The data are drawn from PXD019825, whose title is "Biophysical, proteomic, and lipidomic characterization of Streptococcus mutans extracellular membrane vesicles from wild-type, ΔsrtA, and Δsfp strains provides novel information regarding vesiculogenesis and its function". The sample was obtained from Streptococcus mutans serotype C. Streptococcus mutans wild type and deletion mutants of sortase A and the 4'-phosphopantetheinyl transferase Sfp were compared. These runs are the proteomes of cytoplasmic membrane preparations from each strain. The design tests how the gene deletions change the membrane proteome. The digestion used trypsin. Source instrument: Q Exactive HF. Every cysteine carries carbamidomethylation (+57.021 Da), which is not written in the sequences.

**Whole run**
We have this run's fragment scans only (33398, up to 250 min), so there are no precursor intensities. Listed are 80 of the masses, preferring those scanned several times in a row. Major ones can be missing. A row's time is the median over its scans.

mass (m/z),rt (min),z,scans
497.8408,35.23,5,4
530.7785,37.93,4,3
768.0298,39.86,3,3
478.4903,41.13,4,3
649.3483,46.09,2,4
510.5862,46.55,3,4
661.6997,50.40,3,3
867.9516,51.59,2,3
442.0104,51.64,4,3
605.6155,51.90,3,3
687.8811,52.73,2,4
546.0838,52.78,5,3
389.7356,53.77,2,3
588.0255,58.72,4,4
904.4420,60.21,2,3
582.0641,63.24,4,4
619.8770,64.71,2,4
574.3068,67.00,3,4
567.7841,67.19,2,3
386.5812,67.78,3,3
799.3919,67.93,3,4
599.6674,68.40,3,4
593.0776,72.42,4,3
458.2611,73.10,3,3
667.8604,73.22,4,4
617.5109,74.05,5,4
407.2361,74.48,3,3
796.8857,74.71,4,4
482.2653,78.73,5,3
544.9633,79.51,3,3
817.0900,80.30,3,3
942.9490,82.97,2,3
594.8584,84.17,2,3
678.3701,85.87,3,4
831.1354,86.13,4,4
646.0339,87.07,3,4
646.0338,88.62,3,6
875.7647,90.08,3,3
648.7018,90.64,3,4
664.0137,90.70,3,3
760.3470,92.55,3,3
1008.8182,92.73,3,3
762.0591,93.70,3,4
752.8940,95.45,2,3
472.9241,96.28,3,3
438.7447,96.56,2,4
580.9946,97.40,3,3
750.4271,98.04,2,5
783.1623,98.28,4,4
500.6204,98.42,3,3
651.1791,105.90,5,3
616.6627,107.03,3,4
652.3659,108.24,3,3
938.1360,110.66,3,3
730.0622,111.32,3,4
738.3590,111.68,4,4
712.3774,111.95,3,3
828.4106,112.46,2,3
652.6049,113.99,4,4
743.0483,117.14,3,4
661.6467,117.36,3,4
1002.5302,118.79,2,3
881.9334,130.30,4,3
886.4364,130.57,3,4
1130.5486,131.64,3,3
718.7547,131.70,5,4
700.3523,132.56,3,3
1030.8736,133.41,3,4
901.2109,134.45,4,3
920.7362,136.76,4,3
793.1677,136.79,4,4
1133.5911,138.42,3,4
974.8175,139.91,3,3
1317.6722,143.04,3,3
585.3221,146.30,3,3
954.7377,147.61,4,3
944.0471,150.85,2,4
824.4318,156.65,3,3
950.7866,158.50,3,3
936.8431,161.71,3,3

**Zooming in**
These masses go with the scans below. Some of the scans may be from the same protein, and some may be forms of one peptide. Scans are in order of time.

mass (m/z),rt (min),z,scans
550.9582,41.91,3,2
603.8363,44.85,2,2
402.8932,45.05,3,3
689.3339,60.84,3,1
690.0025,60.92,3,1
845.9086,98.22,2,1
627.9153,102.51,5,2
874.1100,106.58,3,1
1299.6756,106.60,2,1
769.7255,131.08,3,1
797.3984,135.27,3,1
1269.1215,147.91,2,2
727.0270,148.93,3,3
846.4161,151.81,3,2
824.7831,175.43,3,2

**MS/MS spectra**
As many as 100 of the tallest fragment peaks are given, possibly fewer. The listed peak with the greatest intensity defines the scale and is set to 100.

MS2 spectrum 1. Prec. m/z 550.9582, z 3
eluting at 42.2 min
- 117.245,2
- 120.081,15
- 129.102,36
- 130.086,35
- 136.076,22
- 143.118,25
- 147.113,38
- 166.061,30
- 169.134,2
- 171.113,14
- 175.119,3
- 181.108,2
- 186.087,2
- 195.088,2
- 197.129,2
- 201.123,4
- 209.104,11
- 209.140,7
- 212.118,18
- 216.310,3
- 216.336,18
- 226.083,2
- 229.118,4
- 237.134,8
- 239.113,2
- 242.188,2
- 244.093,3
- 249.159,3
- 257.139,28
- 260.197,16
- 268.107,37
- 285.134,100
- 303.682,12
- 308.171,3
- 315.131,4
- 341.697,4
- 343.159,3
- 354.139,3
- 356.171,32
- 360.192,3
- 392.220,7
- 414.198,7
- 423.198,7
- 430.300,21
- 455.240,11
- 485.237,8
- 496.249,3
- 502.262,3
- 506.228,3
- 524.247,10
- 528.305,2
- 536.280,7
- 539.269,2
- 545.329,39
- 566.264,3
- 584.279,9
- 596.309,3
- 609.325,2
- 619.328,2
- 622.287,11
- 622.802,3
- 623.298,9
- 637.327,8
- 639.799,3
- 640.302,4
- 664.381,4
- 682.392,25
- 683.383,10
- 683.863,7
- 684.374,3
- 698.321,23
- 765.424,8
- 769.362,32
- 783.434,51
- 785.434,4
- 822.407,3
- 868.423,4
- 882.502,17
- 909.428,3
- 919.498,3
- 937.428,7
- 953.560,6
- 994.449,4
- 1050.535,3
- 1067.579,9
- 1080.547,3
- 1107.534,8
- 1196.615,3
Matches: {"FHAVENAVTHN(+0.98)GLLK": "secure"}
Protein: Aminopeptidase (pepC, Q8DVL5)
Ions assigned: imm F (120.08), y1-H2O (129.10), y1-NH3 (130.09), internal AV-CO (143.12), y1 (147.11), internal AV (171.11), internal HA-CO (181.11), internal NA (186.09), internal VT (201.12), internal HA (209.10), internal EN-H2O (226.08), internal VE (229.12), internal TH (239.11), internal EN (244.09), a2 (257.14), y2 (260.20), b2 (285.13), internal HAV (308.17), internal ENA (315.13), y6^2 (341.70), internal VEN (343.16), internal THN(+0.98) (354.14), b3 (356.17), y7^2 (392.22), internal AVEN (414.20), internal HN(+0.98)GL (423.20), y4 (430.30), b4 (455.24), b9^2 (485.24), y5-NH3 (528.31), y5 (545.33), b5-H2O (566.26), b5 (584.28), b12^2 (639.80), b12^2 isotope (640.30), y6 (682.39), y13^2 (683.86), b6 (698.32), y7-H2O (765.42), b7 (769.36), y7 (783.43), b8 (868.42), y8 (882.50), y10 (1067.58), y11 (1196.62)

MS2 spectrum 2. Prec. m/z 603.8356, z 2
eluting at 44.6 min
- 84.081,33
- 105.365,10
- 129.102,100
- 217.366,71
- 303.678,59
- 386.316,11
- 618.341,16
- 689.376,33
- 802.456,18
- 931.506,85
Matches: {"FKELAIAQMR": "probable"}
Protein: Aminopeptidase (pepC, Q8DVL5)
Ions assigned: imm K-NH3 (84.08), y5 (618.34), y6 (689.38), y7 (802.46), y8 (931.51)

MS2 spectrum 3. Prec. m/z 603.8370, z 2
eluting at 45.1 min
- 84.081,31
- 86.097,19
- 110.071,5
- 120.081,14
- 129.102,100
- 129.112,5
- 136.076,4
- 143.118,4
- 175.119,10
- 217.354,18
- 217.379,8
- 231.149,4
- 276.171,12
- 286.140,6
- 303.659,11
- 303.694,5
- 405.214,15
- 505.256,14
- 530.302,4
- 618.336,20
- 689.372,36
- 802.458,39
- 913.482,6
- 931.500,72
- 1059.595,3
Same precursor as scan 2. Shared peaks include that scan's y5, y6, y7 and y8.
Matches: {"FKELAIAQMR": "secure"}
Protein: Aminopeptidase (pepC, Q8DVL5)
Ions assigned: imm K-NH3 (84.08), imm L/I (86.10), imm F (120.08), imm R (129.11), y1 (175.12), b2 (276.17), b3 (405.21), y4 (505.26), y9^2 (530.30), y5 (618.34), y6 (689.37), y7 (802.46), y8-H2O (913.48), y8 (931.50), y9 (1059.60)

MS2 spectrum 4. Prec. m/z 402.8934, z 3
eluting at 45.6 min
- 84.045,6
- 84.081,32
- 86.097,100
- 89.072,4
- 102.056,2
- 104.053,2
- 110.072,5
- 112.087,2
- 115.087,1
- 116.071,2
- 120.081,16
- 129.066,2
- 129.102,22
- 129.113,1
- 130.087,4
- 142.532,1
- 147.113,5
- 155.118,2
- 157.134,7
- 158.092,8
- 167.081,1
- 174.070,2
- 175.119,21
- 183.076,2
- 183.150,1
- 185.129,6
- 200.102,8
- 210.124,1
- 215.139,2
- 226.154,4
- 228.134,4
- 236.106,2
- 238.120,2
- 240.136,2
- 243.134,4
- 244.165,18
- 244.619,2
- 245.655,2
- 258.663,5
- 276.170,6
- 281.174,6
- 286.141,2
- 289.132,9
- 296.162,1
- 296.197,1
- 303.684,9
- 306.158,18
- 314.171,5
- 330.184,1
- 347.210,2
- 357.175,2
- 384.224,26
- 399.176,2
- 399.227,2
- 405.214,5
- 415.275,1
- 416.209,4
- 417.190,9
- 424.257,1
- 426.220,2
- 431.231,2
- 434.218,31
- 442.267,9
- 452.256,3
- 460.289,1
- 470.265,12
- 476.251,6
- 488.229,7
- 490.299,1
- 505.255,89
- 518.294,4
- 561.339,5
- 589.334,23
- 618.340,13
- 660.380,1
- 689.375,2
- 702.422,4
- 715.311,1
The same neutral mass as scan 3, at another charge and at about the same time. Shared peaks include scan 3's b2, b3, y1, y4, y5 and y6.
Matches: {"FKELAIAQMR": "secure"}
Protein: Aminopeptidase (pepC, Q8DVL5)
Ions assigned: imm E-H2O (84.05), imm K-NH3 (84.08), imm L/I (86.10), imm E (102.06), imm M (104.05), imm R-NH3 (112.09), imm F (120.08), imm R (129.11), internal LA-CO (157.13), y1-NH3 (158.09), y1 (175.12), internal LA (185.13), internal AQ (200.10), internal EL-CO (215.14), internal EL (243.13), y4-NH3^2 (244.62), b2 (276.17), y2-NH3 (289.13), internal ELA-H2O (296.16), y2 (306.16), internal ELA (314.17), internal AIAQ (384.22), b3 (405.21), y3-H2O (416.21), y3-NH3 (417.19), y3 (434.22), internal KELA (442.27), y4-NH3 (488.23), a4 (490.30), y4 (505.26), b4 (518.29), a5 (561.34), b5 (589.33), y5 (618.34), y6 (689.38), b6 (702.42)

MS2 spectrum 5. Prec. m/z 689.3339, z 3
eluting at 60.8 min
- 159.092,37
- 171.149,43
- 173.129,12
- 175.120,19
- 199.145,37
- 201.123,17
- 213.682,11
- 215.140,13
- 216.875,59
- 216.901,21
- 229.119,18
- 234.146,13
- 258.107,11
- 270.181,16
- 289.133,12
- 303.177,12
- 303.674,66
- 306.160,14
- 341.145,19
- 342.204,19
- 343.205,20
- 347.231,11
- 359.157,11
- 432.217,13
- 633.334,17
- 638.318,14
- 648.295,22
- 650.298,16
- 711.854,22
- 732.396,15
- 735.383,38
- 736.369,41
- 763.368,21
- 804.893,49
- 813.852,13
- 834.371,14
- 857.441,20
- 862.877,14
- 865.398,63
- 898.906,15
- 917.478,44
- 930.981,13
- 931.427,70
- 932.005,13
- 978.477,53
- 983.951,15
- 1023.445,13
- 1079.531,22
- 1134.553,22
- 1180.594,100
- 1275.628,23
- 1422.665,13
Matches: {"AGETVWFGSDVGQVSDRQK": "probable"}
Protein: Aminopeptidase (pepC, Q8DVL5)
Ions assigned: imm W (159.09), b3 (258.11), b4-H2O (341.15), b4 (359.16), y5 (633.33), y12^2 (638.32), y13^2 (711.85), y6 (732.40), y14^2 (804.89), y8 (917.48), y12 (1275.63)

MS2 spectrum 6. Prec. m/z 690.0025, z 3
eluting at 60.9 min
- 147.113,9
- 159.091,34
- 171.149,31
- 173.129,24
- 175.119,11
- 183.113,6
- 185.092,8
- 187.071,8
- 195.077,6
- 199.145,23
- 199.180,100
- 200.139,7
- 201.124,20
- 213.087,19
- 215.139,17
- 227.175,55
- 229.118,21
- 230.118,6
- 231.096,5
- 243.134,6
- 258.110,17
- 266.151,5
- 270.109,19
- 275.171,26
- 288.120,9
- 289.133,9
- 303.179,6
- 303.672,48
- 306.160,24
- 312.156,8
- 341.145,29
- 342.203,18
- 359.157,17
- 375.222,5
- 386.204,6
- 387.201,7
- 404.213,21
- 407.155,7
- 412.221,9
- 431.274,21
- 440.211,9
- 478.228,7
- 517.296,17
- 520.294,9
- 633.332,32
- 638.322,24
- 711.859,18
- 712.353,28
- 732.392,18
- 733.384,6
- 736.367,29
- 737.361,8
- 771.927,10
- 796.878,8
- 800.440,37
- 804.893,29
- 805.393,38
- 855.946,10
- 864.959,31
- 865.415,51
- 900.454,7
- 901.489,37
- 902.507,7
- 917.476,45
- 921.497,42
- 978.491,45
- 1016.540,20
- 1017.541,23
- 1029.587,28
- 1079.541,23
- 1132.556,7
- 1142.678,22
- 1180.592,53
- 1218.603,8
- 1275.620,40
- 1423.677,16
Matches: {"AGETVWFGSDVGQVSDRQK with an M+2 precursor": "secure"}
Protein: Aminopeptidase (pepC, Q8DVL5)
Ions assigned: y1 (147.11), imm W (159.09), a3 (230.12), b3 (258.11), internal GET-H2O (270.11), y2 (275.17), internal GET (288.12), b4-H2O (341.15), b4 (359.16), internal TVW (387.20), internal FGSD (407.16), y3 (431.27), b5-H2O (440.21), y5 (633.33), y12^2 (638.32), y13^2 (711.86), y6 (732.39), y14^2 (804.89), y14^2 isotope (805.39), y8-NH3 (900.45), y8 (917.48), y9 (1016.54), y9 isotope (1017.54), y11 (1218.60), y12 (1275.62)

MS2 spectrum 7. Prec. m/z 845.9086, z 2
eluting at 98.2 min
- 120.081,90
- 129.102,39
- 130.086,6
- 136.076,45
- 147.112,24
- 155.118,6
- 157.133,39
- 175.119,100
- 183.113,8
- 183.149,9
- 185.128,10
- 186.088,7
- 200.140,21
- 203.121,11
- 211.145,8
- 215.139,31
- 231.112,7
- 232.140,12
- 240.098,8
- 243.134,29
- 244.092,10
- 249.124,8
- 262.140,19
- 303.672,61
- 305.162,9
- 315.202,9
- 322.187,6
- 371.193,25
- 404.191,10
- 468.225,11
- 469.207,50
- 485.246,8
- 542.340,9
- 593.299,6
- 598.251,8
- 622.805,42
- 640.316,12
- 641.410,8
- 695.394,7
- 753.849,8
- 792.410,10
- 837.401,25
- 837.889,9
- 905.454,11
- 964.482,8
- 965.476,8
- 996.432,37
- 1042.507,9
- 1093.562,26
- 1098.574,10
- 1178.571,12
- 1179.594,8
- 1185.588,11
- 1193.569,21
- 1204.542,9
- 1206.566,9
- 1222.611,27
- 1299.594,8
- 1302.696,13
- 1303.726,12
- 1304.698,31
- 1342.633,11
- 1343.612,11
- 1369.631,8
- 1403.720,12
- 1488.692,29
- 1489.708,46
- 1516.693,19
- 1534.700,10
Matches: unidentified

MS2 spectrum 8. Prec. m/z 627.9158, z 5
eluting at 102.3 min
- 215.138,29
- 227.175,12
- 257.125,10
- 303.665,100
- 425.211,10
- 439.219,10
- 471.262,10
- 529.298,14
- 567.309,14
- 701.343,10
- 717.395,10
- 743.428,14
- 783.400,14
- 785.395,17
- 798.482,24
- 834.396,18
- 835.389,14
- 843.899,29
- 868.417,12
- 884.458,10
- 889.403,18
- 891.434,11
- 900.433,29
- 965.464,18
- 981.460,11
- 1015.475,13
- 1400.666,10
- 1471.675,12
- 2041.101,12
Matches: {"LISDFKLENFELSQAHTFFWDKYEK": "probable"}
Protein: Aminopeptidase (pepC, Q8DVL5)
Ions assigned: b2 (227.18), y3 (439.22), y4 (567.31), y13-NH3^2 (835.39), y13^2 (843.90), y6 (868.42), y14-H2O^2 (891.43), y14^2 (900.43), y7 (1015.48), y10 (1400.67), y11 (1471.68)

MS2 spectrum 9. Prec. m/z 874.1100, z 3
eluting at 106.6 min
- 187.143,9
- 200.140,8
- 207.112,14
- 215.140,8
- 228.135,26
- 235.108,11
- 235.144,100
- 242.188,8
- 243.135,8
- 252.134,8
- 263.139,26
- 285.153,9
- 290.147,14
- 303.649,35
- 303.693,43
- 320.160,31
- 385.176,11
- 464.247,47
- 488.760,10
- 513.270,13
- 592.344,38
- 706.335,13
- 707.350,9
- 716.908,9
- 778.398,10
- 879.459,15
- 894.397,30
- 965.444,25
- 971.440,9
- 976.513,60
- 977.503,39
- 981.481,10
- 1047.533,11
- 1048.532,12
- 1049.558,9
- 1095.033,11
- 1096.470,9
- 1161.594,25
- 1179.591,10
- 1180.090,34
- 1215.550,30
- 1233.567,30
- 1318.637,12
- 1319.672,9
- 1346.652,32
Matches: {"YVGLNLSDYVSIINAPTADKPYGK and a sodium ion in place of a proton (+21.982 Da), position not fixed by the fragments": "uncertain"}
Protein: Aminopeptidase (pepC, Q8DVL5), if the peptide is right
Ions assigned: internal LN-CO (200.14), internal LN (228.14), a2 (235.14), b2 (263.14), internal GLN (285.15), b3 (320.16), y4 (464.25), y9^2 (488.76), internal PTADK (513.27), y5 (592.34), y7 (778.40), y8 (879.46), y9 (976.51), y10 (1047.53), y10 isotope (1048.53), y11 (1161.59), y22^2 (1179.59), b11-H2O (1215.55), b11 (1233.57), b12 (1346.65)

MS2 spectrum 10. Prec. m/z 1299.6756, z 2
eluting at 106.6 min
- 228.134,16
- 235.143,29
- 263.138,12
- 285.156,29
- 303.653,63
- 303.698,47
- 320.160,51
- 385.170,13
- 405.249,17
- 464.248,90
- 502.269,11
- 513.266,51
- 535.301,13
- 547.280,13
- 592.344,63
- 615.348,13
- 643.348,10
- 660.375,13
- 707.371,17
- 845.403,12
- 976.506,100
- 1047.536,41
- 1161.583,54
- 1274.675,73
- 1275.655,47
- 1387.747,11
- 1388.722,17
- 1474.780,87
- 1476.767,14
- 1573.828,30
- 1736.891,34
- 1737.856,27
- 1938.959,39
Matches: {"YVGLNLSDYVSIINAPTADKPYGK": "secure"}
Protein: Aminopeptidase (pepC, Q8DVL5)
Ions assigned: internal LN (228.13), a2 (235.14), b2 (263.14), internal GLN (285.16), b3 (320.16), internal PTAD (385.17), y4 (464.25), internal PTADK (513.27), b5 (547.28), y5 (592.34), b6-NH3 (643.35), b6 (660.38), y6 (707.37), b8-NH3 (845.40), y9 (976.51), y10 (1047.54), y11 (1161.58), y12 (1274.68), y13 (1387.75), y14 (1474.78), y15 (1573.83), y16 (1736.89), y18 (1938.96)

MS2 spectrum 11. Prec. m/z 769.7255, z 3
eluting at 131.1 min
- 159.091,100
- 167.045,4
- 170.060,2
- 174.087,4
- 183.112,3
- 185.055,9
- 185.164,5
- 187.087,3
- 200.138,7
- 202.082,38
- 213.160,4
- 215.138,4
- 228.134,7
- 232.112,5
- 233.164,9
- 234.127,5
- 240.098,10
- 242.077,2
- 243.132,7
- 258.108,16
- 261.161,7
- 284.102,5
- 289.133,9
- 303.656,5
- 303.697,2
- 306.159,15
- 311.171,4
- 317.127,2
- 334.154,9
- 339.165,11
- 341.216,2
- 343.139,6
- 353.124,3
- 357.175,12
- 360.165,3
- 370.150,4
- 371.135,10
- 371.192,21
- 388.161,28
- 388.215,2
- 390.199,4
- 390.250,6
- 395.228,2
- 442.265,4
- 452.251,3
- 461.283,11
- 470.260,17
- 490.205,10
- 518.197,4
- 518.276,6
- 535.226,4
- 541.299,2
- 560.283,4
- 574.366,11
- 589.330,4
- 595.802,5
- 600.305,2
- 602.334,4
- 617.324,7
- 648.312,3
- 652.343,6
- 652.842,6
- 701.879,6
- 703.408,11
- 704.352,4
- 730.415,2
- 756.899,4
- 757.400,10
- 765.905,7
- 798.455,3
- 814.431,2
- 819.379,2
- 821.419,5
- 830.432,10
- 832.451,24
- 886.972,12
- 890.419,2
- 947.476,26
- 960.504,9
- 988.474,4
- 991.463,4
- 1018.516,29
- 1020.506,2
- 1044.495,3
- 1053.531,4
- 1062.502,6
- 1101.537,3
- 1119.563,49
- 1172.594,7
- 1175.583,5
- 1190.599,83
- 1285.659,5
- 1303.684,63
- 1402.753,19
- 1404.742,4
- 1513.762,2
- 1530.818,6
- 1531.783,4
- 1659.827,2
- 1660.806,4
Matches: {"SNWFLEQVIATADEELASRK": "secure"}
Protein: Aminopeptidase (pepC, Q8DVL5)
Ions assigned: imm W (159.09), a2 (174.09), b2-NH3 (185.06), internal VI-CO (185.16), internal QV-CO (200.14), b2 (202.08), internal VI (213.16), internal LE-CO (215.14), internal QV (228.13), internal FL-CO (233.16), internal EQ-H2O (240.10), internal LE (243.13), internal EQ (258.11), internal FL (261.16), internal WF-CO (306.16), internal WF (334.15), internal EQV-H2O (339.17), internal QVI (341.22), internal EQV (357.18), a3 (360.17), b3-H2O (370.15), b3-NH3 (371.14), internal LEQ (371.19), b3 (388.16), internal FLE (390.20), y3 (390.25), y4 (461.28), internal LEQV (470.26), b4-NH3 (518.20), b4 (535.23), y10^2 (560.28), y5 (574.37), y11^2 (595.80), b5 (648.31), y12^2 (652.34), y12^2 isotope (652.84), y13^2 (701.88), y6 (703.41), y14-H2O^2 (756.90), y14-NH3^2 (757.40), y14^2 (765.91), y7-H2O (814.43), y15-H2O^2 (821.42), y15^2 (830.43), y7 (832.45), y16^2 (886.97), y8 (947.48), y17^2 (960.50), y9 (1018.52), y10 (1119.56), y11-H2O (1172.59), y11 (1190.60), y12-H2O (1285.66), y12 (1303.68), y13 (1402.75), y14 (1530.82)

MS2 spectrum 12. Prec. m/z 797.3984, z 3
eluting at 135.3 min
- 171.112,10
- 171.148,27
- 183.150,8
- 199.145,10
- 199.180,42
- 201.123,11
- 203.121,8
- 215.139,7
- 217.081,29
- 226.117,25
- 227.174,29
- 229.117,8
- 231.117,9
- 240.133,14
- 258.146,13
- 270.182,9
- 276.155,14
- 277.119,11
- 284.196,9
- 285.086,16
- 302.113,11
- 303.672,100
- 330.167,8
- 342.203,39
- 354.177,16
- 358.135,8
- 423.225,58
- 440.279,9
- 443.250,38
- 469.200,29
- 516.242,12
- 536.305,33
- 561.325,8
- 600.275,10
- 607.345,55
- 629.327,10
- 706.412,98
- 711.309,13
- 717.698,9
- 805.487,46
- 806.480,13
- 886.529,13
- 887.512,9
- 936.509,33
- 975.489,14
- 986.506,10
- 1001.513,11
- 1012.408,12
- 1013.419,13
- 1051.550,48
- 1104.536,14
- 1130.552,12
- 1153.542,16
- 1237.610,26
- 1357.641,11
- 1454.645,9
Matches: {"LLDTPQQDGGQWDMVVALFEK": "secure"}
Protein: Aminopeptidase (pepC, Q8DVL5)
Ions assigned: internal VA (171.11), internal VV-CO (171.15), internal VV (199.15), a2 (199.18), internal LD-CO (201.12), internal MV-CO (203.12), internal DT (217.08), internal PQ (226.12), b2 (227.17), internal LD (229.12), internal MV (231.12), y2-H2O (258.15), internal VVA (270.18), y2 (276.16), internal FE (277.12), internal VAL (284.20), internal WD (302.11), internal LDT (330.17), b3 (342.20), internal PQQ (354.18), internal QDGG (358.14), y3 (423.23), b4 (443.25), internal PQQD (469.20), y4 (536.31), y5 (607.35), y6 (706.41), y7 (805.49), y8 (936.51), y9 (1051.55), y20-NH3^2 (1130.55), b11 (1153.54), y10 (1237.61), b13 (1454.65)

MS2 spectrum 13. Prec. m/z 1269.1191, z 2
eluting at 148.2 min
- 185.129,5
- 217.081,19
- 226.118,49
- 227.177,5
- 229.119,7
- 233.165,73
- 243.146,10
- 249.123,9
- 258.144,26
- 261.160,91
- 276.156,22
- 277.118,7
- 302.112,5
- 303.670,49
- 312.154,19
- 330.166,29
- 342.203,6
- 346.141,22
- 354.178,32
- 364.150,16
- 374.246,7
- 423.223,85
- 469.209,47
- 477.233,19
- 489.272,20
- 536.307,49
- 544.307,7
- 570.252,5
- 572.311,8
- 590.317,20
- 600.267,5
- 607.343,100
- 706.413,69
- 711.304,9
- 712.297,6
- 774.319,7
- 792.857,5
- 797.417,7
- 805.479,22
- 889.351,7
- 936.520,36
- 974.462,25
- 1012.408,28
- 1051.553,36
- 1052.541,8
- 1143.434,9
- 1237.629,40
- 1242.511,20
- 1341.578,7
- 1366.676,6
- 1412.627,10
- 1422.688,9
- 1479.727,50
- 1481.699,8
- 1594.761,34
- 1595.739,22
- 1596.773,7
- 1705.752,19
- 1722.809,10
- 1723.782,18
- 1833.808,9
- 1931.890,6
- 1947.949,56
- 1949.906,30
Against scan 12, the neutral mass is about 147.05 Da heavier. Shared peaks include that scan's y3, y4, y5, y6, y7, y8, y9 and y10.
Matches: {"FLLDTPQQDGGQWDMVVALFEK": "secure"}
Protein: Aminopeptidase (pepC, Q8DVL5)
Ions assigned: internal AL (185.13), internal DT (217.08), internal PQ (226.12), internal LL (227.18), internal LD (229.12), a2 (233.17), b2-H2O (243.15), internal FE-CO (249.12), y2-H2O (258.14), b2 (261.16), y2 (276.16), internal FE (277.12), internal WD (302.11), internal LDT-H2O (312.15), internal LDT (330.17), internal LLD (342.20), internal DMV (346.14), internal PQQ (354.18), b3 (374.25), y3 (423.22), b4 (489.27), y4 (536.31), b5-H2O (572.31), b5 (590.32), y5 (607.34), y6 (706.41), b7-H2O (797.42), y7 (805.48), y8 (936.52), y17^2 (974.46), y9 (1051.55), y10 (1237.63), y13 (1479.73), y14 (1594.76), y15 (1722.81), y17 (1947.95)

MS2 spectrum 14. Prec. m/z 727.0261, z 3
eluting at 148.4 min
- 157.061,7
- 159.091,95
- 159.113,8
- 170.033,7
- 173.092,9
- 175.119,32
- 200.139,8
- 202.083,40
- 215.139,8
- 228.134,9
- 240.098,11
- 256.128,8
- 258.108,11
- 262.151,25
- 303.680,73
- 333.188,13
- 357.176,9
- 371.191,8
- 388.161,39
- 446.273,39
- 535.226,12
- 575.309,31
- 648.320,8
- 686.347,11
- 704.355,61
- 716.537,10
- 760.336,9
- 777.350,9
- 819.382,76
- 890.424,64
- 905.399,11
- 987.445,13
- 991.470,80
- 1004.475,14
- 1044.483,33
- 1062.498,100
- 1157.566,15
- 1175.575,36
Relative to scan 11, this peptide measures about 128.10 Da lighter. The peaks in common include that scan's b2, b3, b4 and b5. Shifted by that mass: that scan's y3 to 262.15 (y2 here), y4 to 333.19 (y3 here), y5 to 446.27 (y4 here), y6 to 575.31 (y5 here), y7 to 704.36 (y6 here).
Matches: {"SNWFLEQVIATADEELASR": "secure"}
Protein: Aminopeptidase (pepC, Q8DVL5)
Ions assigned: imm W (159.09), internal AT (173.09), y1 (175.12), internal QV-CO (200.14), b2 (202.08), internal QV (228.13), internal EQ-H2O (240.10), internal EQ (258.11), y2 (262.15), y3 (333.19), internal EQV (357.18), internal LEQ (371.19), b3 (388.16), y4 (446.27), b4 (535.23), y5 (575.31), b5 (648.32), y6-H2O (686.35), y6 (704.36), b6-NH3 (760.34), b6 (777.35), y7 (819.38), y8 (890.42), b7 (905.40), b8-NH3 (987.45), y9 (991.47), b8 (1004.48), y10-H2O (1044.48), y10 (1062.50), y11-H2O (1157.57), y11 (1175.58)

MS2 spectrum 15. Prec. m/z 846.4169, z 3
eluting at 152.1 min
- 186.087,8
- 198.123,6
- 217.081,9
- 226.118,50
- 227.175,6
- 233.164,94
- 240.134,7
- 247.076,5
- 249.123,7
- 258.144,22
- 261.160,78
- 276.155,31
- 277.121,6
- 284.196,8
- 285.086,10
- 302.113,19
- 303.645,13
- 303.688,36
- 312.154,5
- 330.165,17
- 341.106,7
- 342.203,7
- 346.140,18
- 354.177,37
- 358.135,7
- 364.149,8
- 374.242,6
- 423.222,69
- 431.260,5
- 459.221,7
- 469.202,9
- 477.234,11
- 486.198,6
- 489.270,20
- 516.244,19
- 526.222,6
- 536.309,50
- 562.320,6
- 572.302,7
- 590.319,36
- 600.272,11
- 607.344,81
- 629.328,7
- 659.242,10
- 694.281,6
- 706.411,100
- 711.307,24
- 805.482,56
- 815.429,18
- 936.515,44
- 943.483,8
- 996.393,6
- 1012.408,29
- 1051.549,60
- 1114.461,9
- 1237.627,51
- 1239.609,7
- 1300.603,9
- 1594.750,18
The same neutral mass as scan 13, at another charge, but 4 min later. Shared peaks include that scan's y4, y5, y6, y7, y8, y9, y10 and y14.
Matches: {"FLLDTPQQDGGQWDMVVALFEK": "secure"}
Protein: Aminopeptidase (pepC, Q8DVL5)
Ions assigned: internal GQ (186.09), internal PQ-CO (198.12), internal DT (217.08), internal PQ (226.12), internal LL (227.18), a2 (233.16), internal DM (247.08), y2-H2O (258.14), b2 (261.16), y2 (276.16), internal VAL (284.20), internal WD (302.11), internal LDT-H2O (312.15), internal LDT (330.17), internal LLD (342.20), internal DMV (346.14), internal PQQ (354.18), internal QDGG (358.14), b3 (374.24), y3 (423.22), internal PQQD (469.20), b4 (489.27), internal PQQDG (526.22), y4 (536.31), a5 (562.32), b5-H2O (572.30), b5 (590.32), y5 (607.34), y6 (706.41), y7 (805.48), b7 (815.43), y8 (936.52), b8 (943.48), y9 (1051.55), y10 (1237.63), b12 (1300.60), y14 (1594.75)

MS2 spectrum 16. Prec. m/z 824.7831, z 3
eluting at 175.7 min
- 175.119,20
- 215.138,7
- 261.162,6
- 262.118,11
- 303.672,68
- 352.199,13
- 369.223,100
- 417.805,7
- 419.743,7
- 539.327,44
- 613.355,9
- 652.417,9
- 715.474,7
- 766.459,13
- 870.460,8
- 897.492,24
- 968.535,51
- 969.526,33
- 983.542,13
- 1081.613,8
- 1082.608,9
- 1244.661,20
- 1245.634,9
Matches: {"KEELLQEIFNFLAMNLGLPPR": "secure"}
Protein: Aminopeptidase (pepC, Q8DVL5)
Ions assigned: y1 (175.12), internal IF (261.16), internal FN (262.12), y3-NH3 (352.20), y3 (369.22), y5 (539.33), b5 (613.36), y6 (652.42), y7 (766.46), b7 (870.46), y8 (897.49), y9 (968.54), b8 (983.54), y10 (1081.61), y10 isotope (1082.61), b10 (1244.66)

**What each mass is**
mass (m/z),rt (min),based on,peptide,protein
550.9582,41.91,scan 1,FHAVENAVTHN(+0.98)GLLK,pepC
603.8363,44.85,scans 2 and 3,FKELAIAQMR,pepC
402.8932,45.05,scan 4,FKELAIAQMR,pepC
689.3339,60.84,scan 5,AGETVWFGSDVGQVSDRQK,pepC
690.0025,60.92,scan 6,AGETVWFGSDVGQVSDRQK with an M+2 precursor,pepC
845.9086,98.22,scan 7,unknown,-
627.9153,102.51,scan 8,LISDFKLENFELSQAHTFFWDKYEK,pepC
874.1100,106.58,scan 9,YVGLNLSDYVSIINAPTADKPYGK with a sodium ion in place of a proton (+21.982 Da) (unlocalised) (only a guess),"pepC, if the peptide is right"
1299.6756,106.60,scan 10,YVGLNLSDYVSIINAPTADKPYGK,pepC
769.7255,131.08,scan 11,SNWFLEQVIATADEELASRK,pepC
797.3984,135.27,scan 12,LLDTPQQDGGQWDMVVALFEK,pepC
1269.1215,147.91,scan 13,FLLDTPQQDGGQWDMVVALFEK,pepC
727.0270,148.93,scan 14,SNWFLEQVIATADEELASR,pepC
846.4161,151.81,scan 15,FLLDTPQQDGGQWDMVVALFEK,pepC
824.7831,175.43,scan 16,KEELLQEIFNFLAMNLGLPPR,pepC

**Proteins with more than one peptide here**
- Scans 1, 2, 3, 4, 5, 6, 8, 10, 11, 12, 13, 14, 15 and 16: 10 peptides of Aminopeptidase (pepC, Q8DVL5). These scans cover residues 22-36, 82-126, 129-150, 203-223, 251-274 and 300-328 of its 444 residues. Scan 9 may belong here too.